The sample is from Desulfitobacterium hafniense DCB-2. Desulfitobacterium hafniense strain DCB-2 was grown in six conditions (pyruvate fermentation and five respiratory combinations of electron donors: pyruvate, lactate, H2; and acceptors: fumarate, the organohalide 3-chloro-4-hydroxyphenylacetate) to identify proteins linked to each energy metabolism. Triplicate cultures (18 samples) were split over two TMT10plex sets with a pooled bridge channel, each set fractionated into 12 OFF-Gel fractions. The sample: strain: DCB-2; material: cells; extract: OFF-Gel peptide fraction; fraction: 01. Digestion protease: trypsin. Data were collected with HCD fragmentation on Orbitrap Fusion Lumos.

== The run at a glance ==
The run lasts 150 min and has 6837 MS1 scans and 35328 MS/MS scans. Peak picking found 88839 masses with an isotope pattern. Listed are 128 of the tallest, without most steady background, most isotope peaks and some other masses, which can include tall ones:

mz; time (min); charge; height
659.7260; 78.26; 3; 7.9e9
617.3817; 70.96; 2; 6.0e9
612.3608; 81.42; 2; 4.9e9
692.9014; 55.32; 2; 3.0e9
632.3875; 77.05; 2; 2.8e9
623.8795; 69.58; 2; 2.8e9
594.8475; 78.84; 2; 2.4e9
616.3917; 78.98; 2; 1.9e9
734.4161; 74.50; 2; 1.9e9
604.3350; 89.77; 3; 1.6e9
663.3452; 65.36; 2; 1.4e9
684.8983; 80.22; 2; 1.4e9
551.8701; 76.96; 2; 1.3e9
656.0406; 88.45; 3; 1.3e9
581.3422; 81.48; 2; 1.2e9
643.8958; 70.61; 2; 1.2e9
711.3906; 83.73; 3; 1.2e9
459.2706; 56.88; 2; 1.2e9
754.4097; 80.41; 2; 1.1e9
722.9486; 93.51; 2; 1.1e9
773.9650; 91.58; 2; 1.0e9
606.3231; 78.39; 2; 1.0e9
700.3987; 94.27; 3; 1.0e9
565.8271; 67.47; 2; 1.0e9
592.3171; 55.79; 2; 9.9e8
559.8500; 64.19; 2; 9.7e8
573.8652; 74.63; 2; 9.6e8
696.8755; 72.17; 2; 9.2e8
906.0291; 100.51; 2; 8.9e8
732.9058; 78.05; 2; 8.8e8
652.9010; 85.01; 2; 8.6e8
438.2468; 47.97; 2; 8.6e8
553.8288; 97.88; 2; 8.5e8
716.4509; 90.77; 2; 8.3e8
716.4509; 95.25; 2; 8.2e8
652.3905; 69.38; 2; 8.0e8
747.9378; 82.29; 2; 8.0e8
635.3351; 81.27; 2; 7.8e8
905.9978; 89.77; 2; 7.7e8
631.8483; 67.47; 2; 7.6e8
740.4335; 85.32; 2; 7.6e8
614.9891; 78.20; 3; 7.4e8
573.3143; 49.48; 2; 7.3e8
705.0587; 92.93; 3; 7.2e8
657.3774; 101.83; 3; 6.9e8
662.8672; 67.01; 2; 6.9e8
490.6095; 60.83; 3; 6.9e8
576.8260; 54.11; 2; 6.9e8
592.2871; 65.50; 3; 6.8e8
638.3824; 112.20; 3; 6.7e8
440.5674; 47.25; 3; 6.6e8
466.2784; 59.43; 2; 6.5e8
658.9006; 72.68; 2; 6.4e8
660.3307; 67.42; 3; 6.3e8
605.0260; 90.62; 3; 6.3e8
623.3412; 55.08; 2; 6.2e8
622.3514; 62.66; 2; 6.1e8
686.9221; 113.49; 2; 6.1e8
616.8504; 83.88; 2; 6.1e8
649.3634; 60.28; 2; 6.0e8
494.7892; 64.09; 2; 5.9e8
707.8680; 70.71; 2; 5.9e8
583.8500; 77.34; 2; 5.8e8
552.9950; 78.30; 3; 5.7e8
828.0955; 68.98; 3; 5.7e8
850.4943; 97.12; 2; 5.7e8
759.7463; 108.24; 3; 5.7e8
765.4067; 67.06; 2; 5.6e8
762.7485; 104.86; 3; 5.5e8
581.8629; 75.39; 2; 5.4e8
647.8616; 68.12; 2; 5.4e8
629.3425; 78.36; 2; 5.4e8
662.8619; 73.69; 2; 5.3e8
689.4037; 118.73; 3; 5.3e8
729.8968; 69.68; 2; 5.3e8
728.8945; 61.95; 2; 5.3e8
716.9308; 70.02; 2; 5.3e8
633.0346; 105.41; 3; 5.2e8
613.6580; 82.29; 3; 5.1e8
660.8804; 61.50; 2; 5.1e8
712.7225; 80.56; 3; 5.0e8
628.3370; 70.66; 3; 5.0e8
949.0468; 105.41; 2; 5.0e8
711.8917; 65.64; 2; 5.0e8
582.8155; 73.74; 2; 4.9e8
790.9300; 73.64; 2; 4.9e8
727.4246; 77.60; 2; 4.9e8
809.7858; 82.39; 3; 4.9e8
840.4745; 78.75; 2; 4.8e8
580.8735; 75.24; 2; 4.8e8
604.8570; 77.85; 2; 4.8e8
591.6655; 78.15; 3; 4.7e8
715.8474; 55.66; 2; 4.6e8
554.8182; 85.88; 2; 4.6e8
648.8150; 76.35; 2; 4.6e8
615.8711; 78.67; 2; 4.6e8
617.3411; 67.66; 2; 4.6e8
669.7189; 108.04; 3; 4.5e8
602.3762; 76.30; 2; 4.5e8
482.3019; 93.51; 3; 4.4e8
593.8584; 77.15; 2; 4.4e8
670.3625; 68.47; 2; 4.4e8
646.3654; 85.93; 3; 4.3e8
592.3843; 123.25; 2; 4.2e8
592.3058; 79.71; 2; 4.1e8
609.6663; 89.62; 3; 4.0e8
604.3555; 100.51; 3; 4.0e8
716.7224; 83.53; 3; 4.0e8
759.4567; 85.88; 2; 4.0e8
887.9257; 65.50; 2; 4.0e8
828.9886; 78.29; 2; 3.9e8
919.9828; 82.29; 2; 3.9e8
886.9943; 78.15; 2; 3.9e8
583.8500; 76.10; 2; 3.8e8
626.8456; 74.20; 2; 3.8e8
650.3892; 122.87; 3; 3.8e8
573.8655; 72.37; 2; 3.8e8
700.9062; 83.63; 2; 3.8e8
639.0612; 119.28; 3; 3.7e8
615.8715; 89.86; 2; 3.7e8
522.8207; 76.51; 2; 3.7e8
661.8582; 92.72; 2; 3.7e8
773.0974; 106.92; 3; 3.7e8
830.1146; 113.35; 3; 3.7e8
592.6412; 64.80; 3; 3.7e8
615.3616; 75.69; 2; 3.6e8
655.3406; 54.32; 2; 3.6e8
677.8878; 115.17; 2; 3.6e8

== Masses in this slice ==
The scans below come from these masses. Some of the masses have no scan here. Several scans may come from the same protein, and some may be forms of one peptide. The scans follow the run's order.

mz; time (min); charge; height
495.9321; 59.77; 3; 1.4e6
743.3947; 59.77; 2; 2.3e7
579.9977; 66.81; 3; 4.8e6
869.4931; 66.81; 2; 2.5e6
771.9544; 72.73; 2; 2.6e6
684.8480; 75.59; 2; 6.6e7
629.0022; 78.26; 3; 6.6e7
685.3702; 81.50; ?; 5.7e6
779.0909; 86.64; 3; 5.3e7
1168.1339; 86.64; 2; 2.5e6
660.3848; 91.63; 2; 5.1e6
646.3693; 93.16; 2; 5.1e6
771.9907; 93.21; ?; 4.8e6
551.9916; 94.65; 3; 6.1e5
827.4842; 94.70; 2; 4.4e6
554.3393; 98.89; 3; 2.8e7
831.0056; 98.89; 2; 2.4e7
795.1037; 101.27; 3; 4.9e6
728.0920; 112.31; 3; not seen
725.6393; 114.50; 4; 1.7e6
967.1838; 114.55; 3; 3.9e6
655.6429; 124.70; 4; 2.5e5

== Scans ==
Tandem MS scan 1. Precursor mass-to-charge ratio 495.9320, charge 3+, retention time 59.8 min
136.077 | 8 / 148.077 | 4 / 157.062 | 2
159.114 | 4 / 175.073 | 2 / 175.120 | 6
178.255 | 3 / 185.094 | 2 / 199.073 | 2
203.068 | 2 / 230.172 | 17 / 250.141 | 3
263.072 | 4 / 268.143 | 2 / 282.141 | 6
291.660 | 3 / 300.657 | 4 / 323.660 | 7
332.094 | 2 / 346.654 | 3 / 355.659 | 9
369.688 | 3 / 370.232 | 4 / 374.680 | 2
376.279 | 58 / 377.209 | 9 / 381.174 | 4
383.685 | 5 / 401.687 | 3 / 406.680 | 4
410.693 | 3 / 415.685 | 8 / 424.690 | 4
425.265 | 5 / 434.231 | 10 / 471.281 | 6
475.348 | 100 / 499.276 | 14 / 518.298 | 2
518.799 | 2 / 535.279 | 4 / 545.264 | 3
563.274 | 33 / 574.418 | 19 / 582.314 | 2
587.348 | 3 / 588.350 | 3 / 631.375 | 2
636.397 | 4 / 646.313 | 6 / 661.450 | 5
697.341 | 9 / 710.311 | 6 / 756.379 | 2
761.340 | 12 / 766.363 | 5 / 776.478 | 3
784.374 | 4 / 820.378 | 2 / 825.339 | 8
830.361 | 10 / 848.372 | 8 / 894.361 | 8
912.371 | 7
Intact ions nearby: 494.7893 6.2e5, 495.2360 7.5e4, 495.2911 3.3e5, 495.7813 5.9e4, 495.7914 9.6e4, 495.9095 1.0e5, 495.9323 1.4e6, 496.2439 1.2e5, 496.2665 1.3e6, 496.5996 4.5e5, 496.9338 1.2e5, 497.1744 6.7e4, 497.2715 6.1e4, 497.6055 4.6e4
Candidate sequences:
1. [TMT6plex]-M[Oxidation]GEM[Oxidation]DSVVK[TMT6plex] (0.99)
From: Methyl-accepting chemotaxis sensory transducer (Dhaf_0283, B8G0T2)
Interpreted peaks:
DS-CO internal: 175.073
DS internal: 203.068
whole tag: 230.172
M[Oxidation]D internal: 263.072
b2-CH4SO: 370.232
y1: 376.279
b1: 377.209
b2: 434.231
y2: 475.348
b3-CH4SO: 499.276
a3: 535.279
b3-H2O: 545.264
b3: 563.274
y3: 574.418
b4-CH4SO: 646.313
y4: 661.450
b4: 710.311
b5-CH4SO: 761.340
y5: 776.478
b5: 825.339
b6-CH4SO: 848.372
b6-H2O: 894.361
b6: 912.371

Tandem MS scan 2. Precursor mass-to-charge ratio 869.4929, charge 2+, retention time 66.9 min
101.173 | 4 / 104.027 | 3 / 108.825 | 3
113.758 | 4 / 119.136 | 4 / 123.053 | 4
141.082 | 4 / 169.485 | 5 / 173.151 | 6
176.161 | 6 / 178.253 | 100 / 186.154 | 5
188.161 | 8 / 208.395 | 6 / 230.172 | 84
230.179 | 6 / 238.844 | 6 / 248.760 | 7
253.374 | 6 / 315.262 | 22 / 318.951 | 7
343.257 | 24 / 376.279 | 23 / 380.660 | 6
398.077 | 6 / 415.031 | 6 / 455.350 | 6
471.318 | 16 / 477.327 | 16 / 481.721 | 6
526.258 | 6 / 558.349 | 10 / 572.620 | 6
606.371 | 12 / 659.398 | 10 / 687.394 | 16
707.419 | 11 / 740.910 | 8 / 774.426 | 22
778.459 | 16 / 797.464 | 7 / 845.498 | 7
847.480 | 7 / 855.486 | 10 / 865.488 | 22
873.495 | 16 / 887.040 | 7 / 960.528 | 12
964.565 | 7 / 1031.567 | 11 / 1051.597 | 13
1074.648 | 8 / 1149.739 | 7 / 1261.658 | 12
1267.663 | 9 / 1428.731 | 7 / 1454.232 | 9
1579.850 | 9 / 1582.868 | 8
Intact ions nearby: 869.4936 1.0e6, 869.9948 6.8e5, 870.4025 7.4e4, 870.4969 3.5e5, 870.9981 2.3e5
Candidate sequences:
1. [TMT6plex]-IQSESVSATETK[TMT6plex] (0.99)
From: Methyl-accepting chemotaxis sensory transducer (Dhaf_0283, B8G0T2)
Interpreted peaks:
whole tag: 230.172
a1: 315.262
b1: 343.257
y1: 376.279
b2: 471.318
y2: 477.327
b3: 558.349
y3: 606.371
a4: 659.398
b4: 687.394
y4: 707.419
b5: 774.426
y5: 778.459
a6: 845.498
y6-H2O: 847.480
b6-H2O: 855.486
y6: 865.488
b6: 873.495
b7: 960.528
y7: 964.565
b8: 1031.567
y8: 1051.597
b10: 1261.658
y10: 1267.663

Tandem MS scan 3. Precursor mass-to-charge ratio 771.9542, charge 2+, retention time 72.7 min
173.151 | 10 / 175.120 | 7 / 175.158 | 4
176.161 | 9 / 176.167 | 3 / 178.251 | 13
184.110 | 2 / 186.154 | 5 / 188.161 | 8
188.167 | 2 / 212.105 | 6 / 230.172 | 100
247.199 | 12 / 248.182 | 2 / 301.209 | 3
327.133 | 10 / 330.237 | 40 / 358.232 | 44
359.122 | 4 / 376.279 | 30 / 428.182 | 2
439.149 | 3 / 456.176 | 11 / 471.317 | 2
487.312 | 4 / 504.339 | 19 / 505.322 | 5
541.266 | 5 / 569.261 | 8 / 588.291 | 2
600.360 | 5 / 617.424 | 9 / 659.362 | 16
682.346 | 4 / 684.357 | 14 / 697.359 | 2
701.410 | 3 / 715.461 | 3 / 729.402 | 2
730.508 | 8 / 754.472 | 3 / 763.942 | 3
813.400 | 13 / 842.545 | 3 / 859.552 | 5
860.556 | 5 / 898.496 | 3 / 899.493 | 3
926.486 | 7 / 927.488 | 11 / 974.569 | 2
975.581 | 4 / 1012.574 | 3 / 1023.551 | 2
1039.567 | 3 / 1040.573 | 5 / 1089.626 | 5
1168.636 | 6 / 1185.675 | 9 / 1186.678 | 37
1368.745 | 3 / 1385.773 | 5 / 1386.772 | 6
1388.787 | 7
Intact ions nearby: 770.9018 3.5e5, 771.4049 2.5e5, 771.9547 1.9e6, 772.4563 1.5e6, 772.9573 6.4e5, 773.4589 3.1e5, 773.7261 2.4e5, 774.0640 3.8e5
Candidate sequences:
1. [TMT6plex]-QPNDELIQK[TMT6plex] (0.99)
From: Methyl-accepting chemotaxis sensory transducer (Dhaf_0283, B8G0T2)
Interpreted peaks:
whole tag: 230.172
PND internal: 327.133
a1: 330.237
b1: 358.232
NDE internal: 359.122
y1: 376.279
PNDE internal: 456.176
y2-NH3: 487.312
y2: 504.339
PNDEL internal: 569.261
y3: 617.424
PNDELI internal: 682.346
b4: 684.357
y4: 730.508
b5: 813.400
y5: 859.552
a6: 898.496
a6 isotope: 899.493
b6: 926.486
b7: 1039.567
y8: 1185.675

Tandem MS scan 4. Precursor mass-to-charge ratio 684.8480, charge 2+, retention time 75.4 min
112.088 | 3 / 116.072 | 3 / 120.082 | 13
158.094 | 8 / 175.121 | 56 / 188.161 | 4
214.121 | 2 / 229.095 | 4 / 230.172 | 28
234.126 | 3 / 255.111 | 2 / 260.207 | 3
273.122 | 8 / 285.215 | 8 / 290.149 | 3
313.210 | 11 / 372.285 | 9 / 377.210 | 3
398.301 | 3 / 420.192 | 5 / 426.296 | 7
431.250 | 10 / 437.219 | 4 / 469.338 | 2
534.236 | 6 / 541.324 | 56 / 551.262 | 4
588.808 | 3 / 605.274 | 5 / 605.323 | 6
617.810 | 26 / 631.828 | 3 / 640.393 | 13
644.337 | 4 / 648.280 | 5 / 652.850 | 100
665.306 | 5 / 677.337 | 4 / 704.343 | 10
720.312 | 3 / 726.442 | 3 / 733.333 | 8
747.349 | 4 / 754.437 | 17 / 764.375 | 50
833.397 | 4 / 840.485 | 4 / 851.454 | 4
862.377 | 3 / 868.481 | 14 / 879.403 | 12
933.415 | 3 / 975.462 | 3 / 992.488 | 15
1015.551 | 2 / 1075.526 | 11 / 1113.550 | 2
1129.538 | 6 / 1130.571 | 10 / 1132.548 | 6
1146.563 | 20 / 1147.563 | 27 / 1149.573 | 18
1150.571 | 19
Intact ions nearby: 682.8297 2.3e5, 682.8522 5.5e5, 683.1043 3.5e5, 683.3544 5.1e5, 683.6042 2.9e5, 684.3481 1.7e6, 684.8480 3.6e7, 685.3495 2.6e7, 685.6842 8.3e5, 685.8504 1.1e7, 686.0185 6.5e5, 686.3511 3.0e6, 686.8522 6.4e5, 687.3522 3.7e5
Candidate sequences:
1. [TMT6plex]-M[Oxidation]LDVNNFDR (0.99)
From: a variant or close relative of DNA-directed RNA polymerase subunit beta' (rpoC, Q250N9)
Interpreted peaks:
immonium R-NH3: 112.088
immonium F: 120.082
y1-NH3: 158.094
y1: 175.121
whole tag: 230.172
y2-NH3: 273.122
y2: 290.149
b1: 377.210
y3-NH3: 420.192
b2-CH4SO: 426.296
y3: 437.219
y4-NH3: 534.236
b3-CH4SO: 541.324
y4: 551.262
b3: 605.323
b4-CH4SO: 640.393
y5-NH3: 648.280
parent-CH4SO 2+: 652.850
y5: 665.306
y6-NH3: 747.349
b5-CH4SO: 754.437
y6: 764.375
y7-NH3: 862.377
b6-CH4SO: 868.481
y7: 879.403
y8-NH3: 975.462
y8: 992.488
b7-CH4SO: 1015.551
b8-CH4SO: 1130.571

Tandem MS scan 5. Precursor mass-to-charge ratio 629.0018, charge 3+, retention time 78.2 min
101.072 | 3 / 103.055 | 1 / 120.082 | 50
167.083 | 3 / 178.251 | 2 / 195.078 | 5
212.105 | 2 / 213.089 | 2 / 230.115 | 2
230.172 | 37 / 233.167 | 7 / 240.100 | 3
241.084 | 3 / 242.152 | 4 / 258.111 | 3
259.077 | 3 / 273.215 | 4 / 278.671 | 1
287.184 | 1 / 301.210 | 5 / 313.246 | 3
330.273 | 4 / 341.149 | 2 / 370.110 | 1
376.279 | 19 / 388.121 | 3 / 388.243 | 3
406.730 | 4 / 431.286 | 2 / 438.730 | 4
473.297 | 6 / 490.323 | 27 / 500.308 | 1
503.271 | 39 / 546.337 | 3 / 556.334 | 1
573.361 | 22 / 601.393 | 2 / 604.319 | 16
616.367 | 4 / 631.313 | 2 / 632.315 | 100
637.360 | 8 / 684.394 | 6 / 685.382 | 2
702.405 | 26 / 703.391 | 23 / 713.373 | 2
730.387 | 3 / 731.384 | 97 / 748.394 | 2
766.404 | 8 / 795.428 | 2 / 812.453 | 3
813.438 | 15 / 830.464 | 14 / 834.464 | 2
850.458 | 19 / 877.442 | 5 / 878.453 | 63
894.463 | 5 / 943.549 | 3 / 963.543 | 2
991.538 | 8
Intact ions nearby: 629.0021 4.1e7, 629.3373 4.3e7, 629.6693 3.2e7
Candidate sequences:
1. [TMT6plex]-ASDEVFIQEM[Oxidation]NK[TMT6plex] (0.99)
From: Methyl-accepting chemotaxis sensory transducer (Dhaf_0283, B8G0T2)
Interpreted peaks:
immonium Q: 101.072
immonium F: 120.082
QE-CO internal: 230.115
whole tag: 230.172
QE-H2O internal: 240.100
IQ internal: 242.152
QE internal: 258.111
a1: 273.215
b1: 301.210
y1: 376.279
b2: 388.243
y5-H2O 2+: 438.730
y2-NH3: 473.297
y2: 490.323
b3: 503.271
y3-CH4SO: 573.361
a4: 604.319
b4: 632.315
y3: 637.360
y4-CH4SO: 702.405
a5: 703.391
b5-H2O: 713.373
b5: 731.384
y4-H2O: 748.394
y4: 766.404
y5-CH4SO: 830.464
a6: 850.458
y5-NH3: 877.442
b6: 878.453
y5: 894.463
y6-CH4SO: 943.549
a7: 963.543
b7: 991.538

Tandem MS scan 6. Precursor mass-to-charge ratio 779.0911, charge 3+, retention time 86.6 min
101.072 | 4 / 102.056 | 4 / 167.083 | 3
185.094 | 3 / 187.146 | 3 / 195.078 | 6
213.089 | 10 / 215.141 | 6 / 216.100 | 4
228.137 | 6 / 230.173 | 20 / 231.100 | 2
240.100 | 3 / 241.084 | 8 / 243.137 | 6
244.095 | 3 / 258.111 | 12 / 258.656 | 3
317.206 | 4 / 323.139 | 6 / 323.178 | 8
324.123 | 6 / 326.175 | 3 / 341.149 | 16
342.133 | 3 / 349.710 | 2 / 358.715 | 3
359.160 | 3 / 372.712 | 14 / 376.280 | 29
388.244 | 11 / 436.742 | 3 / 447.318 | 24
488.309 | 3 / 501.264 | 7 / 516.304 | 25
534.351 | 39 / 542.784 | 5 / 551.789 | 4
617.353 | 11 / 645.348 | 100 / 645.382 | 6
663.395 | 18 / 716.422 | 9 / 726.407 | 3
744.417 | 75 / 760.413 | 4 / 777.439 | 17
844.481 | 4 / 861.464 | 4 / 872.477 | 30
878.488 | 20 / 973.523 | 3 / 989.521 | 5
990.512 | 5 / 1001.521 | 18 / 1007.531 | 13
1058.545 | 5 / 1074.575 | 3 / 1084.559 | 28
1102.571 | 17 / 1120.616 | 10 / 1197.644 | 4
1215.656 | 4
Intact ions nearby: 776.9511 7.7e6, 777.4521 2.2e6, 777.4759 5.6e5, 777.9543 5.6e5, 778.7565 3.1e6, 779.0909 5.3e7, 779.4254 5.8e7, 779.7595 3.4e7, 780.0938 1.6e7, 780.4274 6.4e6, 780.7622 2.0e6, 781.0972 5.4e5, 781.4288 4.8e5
Candidate sequences:
1. [TMT6plex]-SAQEVQETILETNESAK[TMT6plex] (0.99)
From: Methyl-accepting chemotaxis sensory transducer (Dhaf_0283, B8G0T2)
Interpreted peaks:
immonium Q: 101.072
immonium E: 102.056
TI-CO internal: 187.146
ET-H2O internal: 213.089
TI internal: 215.141
TN internal: 216.100
VQ internal: 228.137
whole tag: 230.173
ET internal: 231.100
QE-H2O internal: 240.100
LE internal: 243.137
NE internal: 244.095
QE internal: 258.111
b1: 317.206
QET-H2O internal: 341.149
QET internal: 359.160
y1: 376.280
b2: 388.244
y2: 447.318
a3: 488.309
b3: 516.304
y3: 534.351
y9 2+: 617.353
b4: 645.348
y4-H2O: 645.382
y4: 663.395
a5: 716.422
b5-H2O: 726.407
b5: 744.417
y5-NH3: 760.413
y5: 777.439
a6: 844.481
y6-NH3: 861.464
b6: 872.477
y6: 878.488
a7: 973.523
y7-H2O: 989.521
y7-NH3: 990.512
b7: 1001.521
y7: 1007.531
a8: 1074.575
b8-H2O: 1084.559
b8: 1102.571
y8: 1120.616
b9-H2O: 1197.644
b9: 1215.656

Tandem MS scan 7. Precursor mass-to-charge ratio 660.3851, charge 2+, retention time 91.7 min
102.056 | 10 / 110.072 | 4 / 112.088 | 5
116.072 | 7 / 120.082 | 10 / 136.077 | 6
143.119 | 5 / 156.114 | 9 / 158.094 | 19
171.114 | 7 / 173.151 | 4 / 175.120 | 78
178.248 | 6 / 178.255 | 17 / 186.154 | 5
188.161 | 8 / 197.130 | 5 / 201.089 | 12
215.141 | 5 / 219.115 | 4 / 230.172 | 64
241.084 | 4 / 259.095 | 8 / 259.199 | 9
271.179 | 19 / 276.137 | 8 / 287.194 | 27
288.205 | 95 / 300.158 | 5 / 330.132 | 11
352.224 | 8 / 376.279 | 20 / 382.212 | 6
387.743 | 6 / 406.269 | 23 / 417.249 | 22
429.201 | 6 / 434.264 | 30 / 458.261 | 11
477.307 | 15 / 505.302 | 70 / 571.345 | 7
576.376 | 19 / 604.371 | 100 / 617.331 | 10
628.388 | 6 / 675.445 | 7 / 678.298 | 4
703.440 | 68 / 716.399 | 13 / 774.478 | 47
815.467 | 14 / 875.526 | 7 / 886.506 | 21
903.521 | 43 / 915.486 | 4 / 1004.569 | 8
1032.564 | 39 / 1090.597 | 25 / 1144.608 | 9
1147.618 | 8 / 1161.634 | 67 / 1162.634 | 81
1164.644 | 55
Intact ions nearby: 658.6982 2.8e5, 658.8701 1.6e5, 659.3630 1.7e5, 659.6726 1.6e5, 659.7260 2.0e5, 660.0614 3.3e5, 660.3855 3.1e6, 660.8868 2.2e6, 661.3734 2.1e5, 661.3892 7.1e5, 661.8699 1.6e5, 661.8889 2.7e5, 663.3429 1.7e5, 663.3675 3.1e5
Candidate sequences:
1. [TMT6plex]-GFAVVAEEIR (0.99)
From: Methyl-accepting chemotaxis sensory transducer (Dhaf_0283, B8G0T2)
Interpreted peaks:
immonium E: 102.056
immonium R-NH3: 112.088
immonium F: 120.082
AV-CO internal: 143.119
y1-NH3: 158.094
AV internal: 171.114
y1: 175.120
AE internal: 201.089
FA internal: 219.115
whole tag: 230.172
EE-H2O internal: 241.084
EE internal: 259.095
a1: 259.199
y2-NH3: 271.179
b1: 287.194
y2: 288.205
VAE internal: 300.158
AEE internal: 330.132
a2: 406.269
y3: 417.249
VAEE internal: 429.201
b2: 434.264
a3: 477.307
b3: 505.302
a4: 576.376
b4: 604.371
y5: 617.331
a5: 675.445
b5: 703.440
y6: 716.399
b6: 774.478
y7: 815.467
a7: 875.526
y8: 886.506
b7: 903.521
a8: 1004.569
b8: 1032.564

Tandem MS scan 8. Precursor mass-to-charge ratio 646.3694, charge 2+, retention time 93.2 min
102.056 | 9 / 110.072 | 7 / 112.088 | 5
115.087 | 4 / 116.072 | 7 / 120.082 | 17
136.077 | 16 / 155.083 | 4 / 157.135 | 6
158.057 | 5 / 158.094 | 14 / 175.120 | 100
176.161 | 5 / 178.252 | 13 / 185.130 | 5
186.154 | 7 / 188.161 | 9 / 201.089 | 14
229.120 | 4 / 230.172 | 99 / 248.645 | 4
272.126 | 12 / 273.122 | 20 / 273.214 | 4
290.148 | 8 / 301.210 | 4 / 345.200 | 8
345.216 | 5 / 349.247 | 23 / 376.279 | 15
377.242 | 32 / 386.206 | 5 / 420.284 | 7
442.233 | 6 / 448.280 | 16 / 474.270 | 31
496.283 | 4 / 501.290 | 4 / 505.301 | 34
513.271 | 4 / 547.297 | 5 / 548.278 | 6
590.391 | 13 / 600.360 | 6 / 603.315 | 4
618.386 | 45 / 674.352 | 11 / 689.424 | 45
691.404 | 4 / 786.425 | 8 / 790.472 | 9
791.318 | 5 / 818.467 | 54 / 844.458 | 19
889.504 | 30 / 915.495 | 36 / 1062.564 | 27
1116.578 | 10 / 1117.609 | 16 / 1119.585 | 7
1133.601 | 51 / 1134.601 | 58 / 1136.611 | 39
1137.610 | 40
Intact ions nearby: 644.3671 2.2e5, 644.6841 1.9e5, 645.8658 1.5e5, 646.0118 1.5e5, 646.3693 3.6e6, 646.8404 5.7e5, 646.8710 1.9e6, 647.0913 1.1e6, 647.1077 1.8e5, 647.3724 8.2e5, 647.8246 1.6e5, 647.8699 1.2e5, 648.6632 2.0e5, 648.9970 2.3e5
Candidate sequences:
1. [TMT6plex]-FAGIAEAIDR (0.99)
From: Methyl-accepting chemotaxis sensory transducer (Dhaf_0283, B8G0T2)
Interpreted peaks:
immonium E: 102.056
immonium R-NH3: 112.088
immonium F: 120.082
IA-CO internal: 157.135
y1-NH3: 158.094
y1: 175.120
IA internal: 185.130
AE internal: 201.089
ID internal: 229.120
whole tag: 230.172
AEA internal: 272.126
y2-NH3: 273.122
y2: 290.148
a1: 349.247
b1: 377.242
y3-NH3: 386.206
a2: 420.284
b2: 448.280
y4: 474.270
b3: 505.301
a4: 590.391
y5: 603.315
b4: 618.386
y6: 674.352
b5: 689.424
a6: 790.472
b6: 818.467
y8: 844.458
b7: 889.504
y9: 915.495
b9: 1117.609

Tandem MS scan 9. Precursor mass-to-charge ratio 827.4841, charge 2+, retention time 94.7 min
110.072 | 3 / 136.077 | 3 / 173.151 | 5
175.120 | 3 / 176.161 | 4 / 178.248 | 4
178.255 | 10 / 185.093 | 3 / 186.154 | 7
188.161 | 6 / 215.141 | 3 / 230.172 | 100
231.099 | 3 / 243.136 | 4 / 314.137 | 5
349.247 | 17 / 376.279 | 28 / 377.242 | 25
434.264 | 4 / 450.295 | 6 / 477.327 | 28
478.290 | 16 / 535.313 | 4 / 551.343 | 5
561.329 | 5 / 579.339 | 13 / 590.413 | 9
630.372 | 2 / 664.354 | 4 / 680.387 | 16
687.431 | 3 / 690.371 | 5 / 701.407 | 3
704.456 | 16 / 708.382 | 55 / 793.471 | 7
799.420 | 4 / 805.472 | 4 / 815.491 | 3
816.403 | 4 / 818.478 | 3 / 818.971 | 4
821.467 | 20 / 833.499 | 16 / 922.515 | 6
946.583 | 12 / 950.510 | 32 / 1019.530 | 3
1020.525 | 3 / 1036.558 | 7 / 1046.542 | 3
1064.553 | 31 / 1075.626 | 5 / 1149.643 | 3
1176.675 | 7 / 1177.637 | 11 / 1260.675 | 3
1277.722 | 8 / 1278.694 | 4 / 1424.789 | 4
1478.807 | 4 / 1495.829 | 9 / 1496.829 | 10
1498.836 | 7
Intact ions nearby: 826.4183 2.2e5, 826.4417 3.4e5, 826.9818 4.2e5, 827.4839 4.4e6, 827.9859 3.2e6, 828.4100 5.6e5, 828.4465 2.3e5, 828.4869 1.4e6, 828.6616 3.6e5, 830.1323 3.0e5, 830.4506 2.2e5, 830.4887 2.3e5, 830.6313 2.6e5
Candidate sequences:
1. [TMT6plex]-FTTEIENITK[TMT6plex] (0.99)
From: Methyl-accepting chemotaxis sensory transducer (Dhaf_0283, B8G0T2)
Interpreted peaks:
IT internal: 215.141
whole tag: 230.172
TE internal: 231.099
EI internal: 243.136
a1: 349.247
y1: 376.279
b1: 377.242
a2: 450.295
y2: 477.327
b2: 478.290
a3: 551.343
b3-H2O: 561.329
b3: 579.339
y3: 590.413
a4: 680.387
y4-NH3: 687.431
b4-H2O: 690.371
y4: 704.456
b4: 708.382
a5: 793.471
y5-H2O: 815.491
parent-H2O 2+: 818.478
parent-NH3 2+: 818.971
b5: 821.467
y5: 833.499
a6: 922.515
y6: 946.583
b6: 950.510
a7: 1036.558
b7-H2O: 1046.542
b7: 1064.553
y7: 1075.626
a8: 1149.643
y8: 1176.675
b8: 1177.637
b9-H2O: 1260.675
y9: 1277.722
b9: 1278.694

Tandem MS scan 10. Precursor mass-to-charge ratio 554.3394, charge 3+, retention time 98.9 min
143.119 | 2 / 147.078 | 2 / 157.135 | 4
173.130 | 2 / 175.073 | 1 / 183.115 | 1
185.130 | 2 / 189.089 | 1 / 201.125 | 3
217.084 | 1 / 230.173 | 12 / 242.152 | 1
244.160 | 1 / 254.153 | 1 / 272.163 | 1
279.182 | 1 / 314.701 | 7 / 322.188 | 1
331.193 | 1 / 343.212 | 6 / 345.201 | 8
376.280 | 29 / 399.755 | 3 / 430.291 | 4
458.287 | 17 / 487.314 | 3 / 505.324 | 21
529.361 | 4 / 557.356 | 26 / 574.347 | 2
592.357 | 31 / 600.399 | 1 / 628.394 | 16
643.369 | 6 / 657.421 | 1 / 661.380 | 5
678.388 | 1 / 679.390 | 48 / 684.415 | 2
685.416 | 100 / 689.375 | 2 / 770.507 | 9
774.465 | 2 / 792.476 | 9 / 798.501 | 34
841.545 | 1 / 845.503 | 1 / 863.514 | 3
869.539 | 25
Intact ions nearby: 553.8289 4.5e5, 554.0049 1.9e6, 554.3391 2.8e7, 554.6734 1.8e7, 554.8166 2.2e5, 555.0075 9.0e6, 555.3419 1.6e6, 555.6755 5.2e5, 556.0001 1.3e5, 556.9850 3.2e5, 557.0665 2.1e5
Candidate sequences:
1. [TMT6plex]-DLVAGLALSSEK[TMT6plex] (0.99)
From: Methyl-accepting chemotaxis sensory transducer (Dhaf_0283, B8G0T2)
Interpreted peaks:
SS-CO internal: 147.078
LA-CO internal: 157.135
LS-CO internal: 173.130
SS internal: 175.073
LS-H2O internal: 183.115
LA internal: 185.130
SE-CO internal: 189.089
LS internal: 201.125
SE internal: 217.084
whole tag: 230.173
AGL internal: 242.152
y2-H2O 2+: 244.160
ALS-H2O internal: 254.153
ALS internal: 272.163
y4-H2O 2+: 331.193
b1: 345.201
y1: 376.280
a2: 430.291
b2: 458.287
y2-H2O: 487.314
y2: 505.324
a3: 529.361
b3: 557.356
y3-H2O: 574.347
y3: 592.357
a4: 600.399
b4: 628.394
a5: 657.421
y4-H2O: 661.380
y4: 679.390
b5: 685.416
a6: 770.507
y5-H2O: 774.465
y5: 792.476
b6: 798.501
a7: 841.545
y6-H2O: 845.503
y6: 863.514
b7: 869.539

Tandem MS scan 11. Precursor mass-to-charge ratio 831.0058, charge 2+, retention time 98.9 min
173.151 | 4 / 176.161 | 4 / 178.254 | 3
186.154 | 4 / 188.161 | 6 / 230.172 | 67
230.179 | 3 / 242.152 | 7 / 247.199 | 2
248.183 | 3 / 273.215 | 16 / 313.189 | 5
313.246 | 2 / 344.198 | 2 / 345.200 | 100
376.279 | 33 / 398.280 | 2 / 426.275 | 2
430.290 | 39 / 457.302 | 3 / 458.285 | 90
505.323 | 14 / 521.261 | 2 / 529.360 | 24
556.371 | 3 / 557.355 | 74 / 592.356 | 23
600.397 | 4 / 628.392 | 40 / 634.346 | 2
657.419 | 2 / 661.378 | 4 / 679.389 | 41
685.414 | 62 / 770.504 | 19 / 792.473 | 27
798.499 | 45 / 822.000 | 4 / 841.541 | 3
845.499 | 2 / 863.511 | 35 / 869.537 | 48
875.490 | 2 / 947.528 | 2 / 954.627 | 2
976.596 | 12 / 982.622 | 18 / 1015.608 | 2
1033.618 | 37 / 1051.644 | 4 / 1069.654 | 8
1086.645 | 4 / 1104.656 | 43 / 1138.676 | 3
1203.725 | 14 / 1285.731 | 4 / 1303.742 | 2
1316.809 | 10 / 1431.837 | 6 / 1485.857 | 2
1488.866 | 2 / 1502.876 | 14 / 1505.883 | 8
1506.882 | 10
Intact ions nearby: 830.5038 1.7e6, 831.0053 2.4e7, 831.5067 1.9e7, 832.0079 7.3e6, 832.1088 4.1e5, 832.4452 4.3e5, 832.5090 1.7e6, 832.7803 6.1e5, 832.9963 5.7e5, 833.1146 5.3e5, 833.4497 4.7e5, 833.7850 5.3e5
Same neutral mass as scan 10, at another charge and at about the same time. Shared peaks include that scan's b6, b7, y1, y2, y3, y4, y5 and y6.
Candidate sequences:
1. [TMT6plex]-DLVAGLALSSEK[TMT6plex] (0.99)
From: Methyl-accepting chemotaxis sensory transducer (Dhaf_0283, B8G0T2)
Interpreted peaks:
whole tag: 230.172
AGL internal: 242.152
AGLA internal: 313.189
b1: 345.200
y1: 376.279
a2: 430.290
b2: 458.285
y2: 505.323
a3: 529.360
b3: 557.355
y3: 592.356
a4: 600.397
b4: 628.392
a5: 657.419
y4-H2O: 661.378
y4: 679.389
b5: 685.414
a6: 770.504
y5: 792.473
b6: 798.499
parent-H2O 2+: 822.000
a7: 841.541
y6-H2O: 845.499
y6: 863.511
b7: 869.537
a8: 954.627
y7: 976.596
b8: 982.622
y8-H2O: 1015.608
y8: 1033.618
b9-H2O: 1051.644
b9: 1069.654
y9-H2O: 1086.645
y9: 1104.656
b10-H2O: 1138.676
y10: 1203.725
b11: 1285.731
y11: 1316.809

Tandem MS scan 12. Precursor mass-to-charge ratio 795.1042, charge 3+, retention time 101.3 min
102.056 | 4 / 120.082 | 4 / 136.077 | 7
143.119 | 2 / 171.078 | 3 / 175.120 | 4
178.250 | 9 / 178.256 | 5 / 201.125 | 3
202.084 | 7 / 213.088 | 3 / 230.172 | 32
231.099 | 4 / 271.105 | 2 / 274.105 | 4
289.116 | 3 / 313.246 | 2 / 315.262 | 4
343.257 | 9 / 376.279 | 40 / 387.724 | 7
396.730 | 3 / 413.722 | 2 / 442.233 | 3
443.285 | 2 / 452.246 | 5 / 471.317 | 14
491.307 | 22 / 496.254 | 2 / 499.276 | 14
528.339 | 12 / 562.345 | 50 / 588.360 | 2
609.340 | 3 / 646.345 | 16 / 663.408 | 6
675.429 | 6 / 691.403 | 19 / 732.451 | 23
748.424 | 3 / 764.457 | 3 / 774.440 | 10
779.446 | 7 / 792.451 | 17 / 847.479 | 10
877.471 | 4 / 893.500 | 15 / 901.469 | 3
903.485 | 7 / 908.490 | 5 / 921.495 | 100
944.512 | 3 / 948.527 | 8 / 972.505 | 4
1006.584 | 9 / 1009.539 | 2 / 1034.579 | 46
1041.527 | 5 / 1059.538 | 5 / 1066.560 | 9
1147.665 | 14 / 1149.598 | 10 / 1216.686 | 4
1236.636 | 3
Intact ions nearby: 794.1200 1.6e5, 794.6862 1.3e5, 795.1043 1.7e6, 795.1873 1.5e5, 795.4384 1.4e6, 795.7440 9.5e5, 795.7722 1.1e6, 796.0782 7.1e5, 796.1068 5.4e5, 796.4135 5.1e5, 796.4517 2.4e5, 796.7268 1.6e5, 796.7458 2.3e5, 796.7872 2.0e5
Candidate sequences:
1. [TMT6plex]-IQGYTEIISNSTDGIADK[TMT6plex] (0.99)
From: Methyl-accepting chemotaxis sensory transducer (Dhaf_0283, B8G0T2)
Interpreted peaks:
immonium E: 102.056
immonium Y: 136.077
IS internal: 201.125
SN internal: 202.084
TE-H2O internal: 213.088
whole tag: 230.172
TE internal: 231.099
SNS-H2O internal: 271.105
TDG internal: 274.105
SNS internal: 289.116
a1: 315.262
b1: 343.257
y1: 376.279
b2: 471.317
y2: 491.307
b3: 528.339
y3: 562.345
a4: 663.408
y4: 675.429
b4: 691.403
y5: 732.451
a5: 764.457
b5-H2O: 774.440
b5: 792.451
y6: 847.479
a6: 893.500
b6-H2O: 903.485
b6: 921.495
y7: 948.527
a7: 1006.584
b7: 1034.579
b8: 1147.665
y9: 1149.598
b9-H2O: 1216.686
y10: 1236.636

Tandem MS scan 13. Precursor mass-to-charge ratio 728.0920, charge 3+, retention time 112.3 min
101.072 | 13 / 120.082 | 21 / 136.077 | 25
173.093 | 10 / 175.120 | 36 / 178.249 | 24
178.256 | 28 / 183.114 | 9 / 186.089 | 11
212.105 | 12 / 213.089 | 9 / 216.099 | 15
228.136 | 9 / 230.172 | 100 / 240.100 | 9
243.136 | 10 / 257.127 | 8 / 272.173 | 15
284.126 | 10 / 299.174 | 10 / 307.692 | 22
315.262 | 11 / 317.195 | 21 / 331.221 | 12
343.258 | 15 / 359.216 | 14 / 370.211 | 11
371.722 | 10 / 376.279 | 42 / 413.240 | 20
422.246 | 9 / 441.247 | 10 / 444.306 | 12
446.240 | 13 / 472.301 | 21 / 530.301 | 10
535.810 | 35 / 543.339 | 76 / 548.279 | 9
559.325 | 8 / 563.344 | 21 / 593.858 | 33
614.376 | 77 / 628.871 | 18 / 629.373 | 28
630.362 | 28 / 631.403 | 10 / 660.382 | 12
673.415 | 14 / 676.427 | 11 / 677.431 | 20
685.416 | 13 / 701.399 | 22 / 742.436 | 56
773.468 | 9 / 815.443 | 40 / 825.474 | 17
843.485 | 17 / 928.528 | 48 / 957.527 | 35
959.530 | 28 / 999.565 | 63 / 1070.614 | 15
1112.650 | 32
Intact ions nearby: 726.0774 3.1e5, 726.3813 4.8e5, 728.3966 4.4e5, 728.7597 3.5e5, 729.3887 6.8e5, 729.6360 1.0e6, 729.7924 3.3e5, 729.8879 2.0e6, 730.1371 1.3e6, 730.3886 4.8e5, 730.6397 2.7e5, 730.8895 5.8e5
Candidate sequences:
1. [TMT6plex]-EIAAQTNLLALNAAIEAAR (0.99)
From: Methyl-accepting chemotaxis sensory transducer (Dhaf_0283, B8G0T2)
Interpreted peaks:
immonium Q: 101.072
y1: 175.120
NA internal: 186.089
TN internal: 216.099
NL internal: 228.136
whole tag: 230.172
IE internal: 243.136
NAA internal: 257.127
ALN internal: 299.174
y3: 317.195
a1: 331.221
b1: 359.216
ALNA internal: 370.211
a2: 444.306
y4: 446.240
b2: 472.301
b3: 543.339
y5: 559.325
b4: 614.376
y6: 630.362
y7: 701.399
b5: 742.436
y8: 815.443
b6-H2O: 825.474
b6: 843.485
y9: 928.528
b7: 957.527
y10: 999.565
b8: 1070.614
y11: 1112.650

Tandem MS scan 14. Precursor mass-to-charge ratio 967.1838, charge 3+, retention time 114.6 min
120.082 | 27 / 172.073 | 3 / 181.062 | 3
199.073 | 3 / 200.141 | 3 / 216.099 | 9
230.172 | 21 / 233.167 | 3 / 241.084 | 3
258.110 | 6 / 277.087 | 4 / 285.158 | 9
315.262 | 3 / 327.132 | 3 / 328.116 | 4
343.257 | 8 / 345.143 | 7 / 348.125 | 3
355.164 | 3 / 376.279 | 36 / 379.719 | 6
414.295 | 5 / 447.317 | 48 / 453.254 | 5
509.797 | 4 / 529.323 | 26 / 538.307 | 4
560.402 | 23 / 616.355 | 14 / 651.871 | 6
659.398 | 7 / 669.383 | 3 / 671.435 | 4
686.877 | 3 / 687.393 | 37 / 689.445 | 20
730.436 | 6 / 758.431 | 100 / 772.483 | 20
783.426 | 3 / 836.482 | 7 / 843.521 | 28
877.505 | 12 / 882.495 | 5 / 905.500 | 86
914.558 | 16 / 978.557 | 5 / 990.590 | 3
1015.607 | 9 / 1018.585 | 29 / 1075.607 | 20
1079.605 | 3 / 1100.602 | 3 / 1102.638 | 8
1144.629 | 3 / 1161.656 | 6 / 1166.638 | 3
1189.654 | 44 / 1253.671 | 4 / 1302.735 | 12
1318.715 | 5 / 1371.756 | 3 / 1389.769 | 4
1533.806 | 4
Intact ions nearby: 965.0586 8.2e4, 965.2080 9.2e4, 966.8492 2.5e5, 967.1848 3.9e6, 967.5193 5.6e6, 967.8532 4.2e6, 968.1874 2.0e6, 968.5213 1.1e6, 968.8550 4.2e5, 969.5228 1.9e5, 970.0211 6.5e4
Candidate sequences:
1. [TMT6plex]-LADSAAFLGNISQESSTAAM[Oxidation]EIAK[TMT6plex] (0.99)
From: Methyl-accepting chemotaxis sensory transducer (Dhaf_0283, B8G0T2)
Interpreted peaks:
immonium F: 120.082
GN internal: 172.073
SQ internal: 216.099
whole tag: 230.172
QE internal: 258.110
M[Oxidation]E internal: 277.087
LGN internal: 285.158
a1: 315.262
SQE-H2O internal: 327.132
b1: 343.257
SQE internal: 345.143
AM[Oxidation]E internal: 348.125
y1: 376.279
b2: 414.295
y2: 447.317
b3: 529.323
y3: 560.402
b4: 616.355
a5: 659.398
b5-H2O: 669.383
y4-H2O: 671.435
b5: 687.393
y4: 689.445
a6: 730.436
b6: 758.431
y5-CH4SO: 772.483
y5: 836.482
y6-CH4SO: 843.521
a7: 877.505
b7: 905.500
y7-CH4SO: 914.558
y7: 978.557
a8: 990.590
y8-CH4SO: 1015.607
b8: 1018.585
b9: 1075.607
y8: 1079.605
y9-CH4SO: 1102.638
a10: 1161.656
y9: 1166.638
b10: 1189.654
y10: 1253.671
b11: 1302.735
y11-CH4SO: 1318.715
b12-H2O: 1371.756
b12: 1389.769
y13-CH4SO: 1533.806

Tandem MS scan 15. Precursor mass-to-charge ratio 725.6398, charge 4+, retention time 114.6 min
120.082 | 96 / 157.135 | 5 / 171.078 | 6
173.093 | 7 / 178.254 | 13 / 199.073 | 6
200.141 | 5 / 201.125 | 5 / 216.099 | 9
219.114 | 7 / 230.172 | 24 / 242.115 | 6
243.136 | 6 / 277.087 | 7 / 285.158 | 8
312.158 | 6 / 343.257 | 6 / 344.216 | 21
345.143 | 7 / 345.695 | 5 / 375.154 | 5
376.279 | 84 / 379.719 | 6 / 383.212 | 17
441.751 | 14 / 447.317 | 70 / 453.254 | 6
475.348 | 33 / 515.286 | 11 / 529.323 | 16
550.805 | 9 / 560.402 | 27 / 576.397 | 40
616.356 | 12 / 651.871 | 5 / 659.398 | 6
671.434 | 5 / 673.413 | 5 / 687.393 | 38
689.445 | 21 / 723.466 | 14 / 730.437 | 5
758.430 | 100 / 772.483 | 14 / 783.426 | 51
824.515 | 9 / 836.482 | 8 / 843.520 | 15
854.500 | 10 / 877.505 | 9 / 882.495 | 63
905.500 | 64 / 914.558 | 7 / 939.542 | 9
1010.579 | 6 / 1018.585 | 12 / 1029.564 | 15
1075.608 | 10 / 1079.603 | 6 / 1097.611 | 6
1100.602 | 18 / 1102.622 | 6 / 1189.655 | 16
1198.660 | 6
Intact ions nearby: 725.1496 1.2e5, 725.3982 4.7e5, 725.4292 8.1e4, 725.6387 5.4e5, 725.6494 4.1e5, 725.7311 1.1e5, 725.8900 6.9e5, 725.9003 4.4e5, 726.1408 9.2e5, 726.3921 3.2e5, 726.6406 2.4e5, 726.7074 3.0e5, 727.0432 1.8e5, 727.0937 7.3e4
Same neutral mass as scan 14, in a different charge state and at about the same time. The peaks in common include that scan's b9, b10, y1, y2, y3, y4, y5 and y8.
Candidate sequences:
1. [TMT6plex]-LADSAAFLGNISQESSTAAM[Oxidation]EIAK[TMT6plex] (0.99)
From: Methyl-accepting chemotaxis sensory transducer (Dhaf_0283, B8G0T2)
Interpreted peaks:
immonium F: 120.082
TA internal: 173.093
IS internal: 201.125
SQ internal: 216.099
AF internal: 219.114
whole tag: 230.172
EI internal: 243.136
M[Oxidation]E internal: 277.087
LGN internal: 285.158
b1: 343.257
SQE internal: 345.143
y1: 376.279
y2: 447.317
b3: 529.323
y3: 560.402
b4: 616.356
a5: 659.398
y4-H2O: 671.434
b5: 687.393
y4: 689.445
a6: 730.437
b6: 758.430
y5-CH4SO: 772.483
y5: 836.482
y6-CH4SO: 843.520
a7: 877.505
b7: 905.500
y7-CH4SO: 914.558
b8: 1018.585
b9: 1075.608
y8: 1079.603
b10: 1189.655
Another precursor seems to contribute: [TMT6plex]-NPPSTGVFALESVTATSADTFTVK[TMT6plex] [z=4] - y2 475.348, y3 576.397, y4 723.466, b6 783.426, y5 824.515, b7 882.495, y6 939.542, y7 1010.579, b8 1029.564, y8 1097.611, b9 1100.602, y9 1198.660

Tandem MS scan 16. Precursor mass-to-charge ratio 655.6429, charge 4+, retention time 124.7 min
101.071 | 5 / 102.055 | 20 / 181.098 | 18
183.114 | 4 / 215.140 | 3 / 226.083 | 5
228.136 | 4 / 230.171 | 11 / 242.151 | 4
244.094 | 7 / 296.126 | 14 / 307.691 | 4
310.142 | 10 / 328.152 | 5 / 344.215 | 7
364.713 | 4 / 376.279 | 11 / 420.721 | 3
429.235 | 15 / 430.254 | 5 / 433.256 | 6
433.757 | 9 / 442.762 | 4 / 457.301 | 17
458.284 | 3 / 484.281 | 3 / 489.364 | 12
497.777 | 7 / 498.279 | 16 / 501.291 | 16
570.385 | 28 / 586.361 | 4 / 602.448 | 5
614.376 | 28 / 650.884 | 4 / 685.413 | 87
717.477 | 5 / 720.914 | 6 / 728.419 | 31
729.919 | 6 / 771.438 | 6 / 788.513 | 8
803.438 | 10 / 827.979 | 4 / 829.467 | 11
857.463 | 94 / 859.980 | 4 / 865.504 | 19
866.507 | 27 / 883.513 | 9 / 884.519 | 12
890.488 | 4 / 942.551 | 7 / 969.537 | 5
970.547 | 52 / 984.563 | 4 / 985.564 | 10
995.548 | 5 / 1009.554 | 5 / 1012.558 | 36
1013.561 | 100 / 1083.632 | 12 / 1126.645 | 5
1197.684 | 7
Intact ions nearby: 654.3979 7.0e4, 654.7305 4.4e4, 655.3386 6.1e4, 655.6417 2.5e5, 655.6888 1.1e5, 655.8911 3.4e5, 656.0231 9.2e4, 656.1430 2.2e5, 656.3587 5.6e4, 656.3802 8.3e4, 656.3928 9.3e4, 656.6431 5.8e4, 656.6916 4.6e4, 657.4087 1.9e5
Candidate sequences:
1. [TMT6plex]-VEQLK[TMT6plex]DEGTM[Oxidation]ILADLIK[TMT6plex] (0.90)
From: Methyl-accepting chemotaxis sensory transducer (Dhaf_0283, B8G0T2)
Interpreted peaks:
immonium Q: 101.071
immonium E: 102.055
whole tag: 230.171
y1: 376.279
b2: 458.284
y2: 489.364
b6 2+: 586.361
y3: 602.448
b7 2+: 650.884
y4: 717.477
b9-H2O 2+: 720.914
b9 2+: 729.919
y5: 788.513
b10 2+: 803.438
b11 2+: 859.980
b14 2+: 1009.554

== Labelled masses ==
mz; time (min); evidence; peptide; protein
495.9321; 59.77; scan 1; [TMT6plex]-M[Oxidation]GEM[Oxidation]DSVVK[TMT6plex]; Methyl-accepting chemotaxis sensory transducer (B8G0T2)
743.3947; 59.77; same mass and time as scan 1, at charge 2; [TMT6plex]-M[Oxidation]GEM[Oxidation]DSVVK[TMT6plex]; Methyl-accepting chemotaxis sensory transducer (B8G0T2)
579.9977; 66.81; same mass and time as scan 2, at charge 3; [TMT6plex]-IQSESVSATETK[TMT6plex]; Methyl-accepting chemotaxis sensory transducer (B8G0T2)
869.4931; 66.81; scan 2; [TMT6plex]-IQSESVSATETK[TMT6plex]; Methyl-accepting chemotaxis sensory transducer (B8G0T2)
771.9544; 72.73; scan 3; [TMT6plex]-QPNDELIQK[TMT6plex]; Methyl-accepting chemotaxis sensory transducer (B8G0T2)
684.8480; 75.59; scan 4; [TMT6plex]-M[Oxidation]LDVNNFDR; a variant or close relative of rpoC
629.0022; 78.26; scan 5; [TMT6plex]-ASDEVFIQEM[Oxidation]NK[TMT6plex]; Methyl-accepting chemotaxis sensory transducer (B8G0T2)
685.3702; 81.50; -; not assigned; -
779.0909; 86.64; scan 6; [TMT6plex]-SAQEVQETILETNESAK[TMT6plex]; Methyl-accepting chemotaxis sensory transducer (B8G0T2)
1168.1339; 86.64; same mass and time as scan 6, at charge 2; [TMT6plex]-SAQEVQETILETNESAK[TMT6plex]; Methyl-accepting chemotaxis sensory transducer (B8G0T2)
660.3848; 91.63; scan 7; [TMT6plex]-GFAVVAEEIR; Methyl-accepting chemotaxis sensory transducer (B8G0T2)
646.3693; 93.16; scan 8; [TMT6plex]-FAGIAEAIDR; Methyl-accepting chemotaxis sensory transducer (B8G0T2)
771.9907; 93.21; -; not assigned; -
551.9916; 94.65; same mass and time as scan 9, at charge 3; [TMT6plex]-FTTEIENITK[TMT6plex]; Methyl-accepting chemotaxis sensory transducer (B8G0T2)
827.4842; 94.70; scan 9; [TMT6plex]-FTTEIENITK[TMT6plex]; Methyl-accepting chemotaxis sensory transducer (B8G0T2)
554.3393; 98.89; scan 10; [TMT6plex]-DLVAGLALSSEK[TMT6plex]; Methyl-accepting chemotaxis sensory transducer (B8G0T2)
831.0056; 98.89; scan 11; [TMT6plex]-DLVAGLALSSEK[TMT6plex]; Methyl-accepting chemotaxis sensory transducer (B8G0T2)
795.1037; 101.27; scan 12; [TMT6plex]-IQGYTEIISNSTDGIADK[TMT6plex]; Methyl-accepting chemotaxis sensory transducer (B8G0T2)
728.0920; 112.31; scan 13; [TMT6plex]-EIAAQTNLLALNAAIEAAR; Methyl-accepting chemotaxis sensory transducer (B8G0T2)
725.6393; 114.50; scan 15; [TMT6plex]-LADSAAFLGNISQESSTAAM[Oxidation]EIAK[TMT6plex]; Methyl-accepting chemotaxis sensory transducer (B8G0T2)
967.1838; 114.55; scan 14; [TMT6plex]-LADSAAFLGNISQESSTAAM[Oxidation]EIAK[TMT6plex]; Methyl-accepting chemotaxis sensory transducer (B8G0T2)
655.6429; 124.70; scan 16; [TMT6plex]-VEQLK[TMT6plex]DEGTM[Oxidation]ILADLIK[TMT6plex]; Methyl-accepting chemotaxis sensory transducer (B8G0T2)

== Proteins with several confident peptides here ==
- Scans 1, 2, 3, 5, 6, 7, 8, 9, 10, 11, 12, 13, 14, 15 and 16: 13 peptides of Methyl-accepting chemotaxis sensory transducer (Dhaf_0283, B8G0T2). These scans cover residues 67-75, 95-106, 232-267, 314-330, 338-354, 365-383, 390-399, 408-417 and 430-478 of its 541 residues.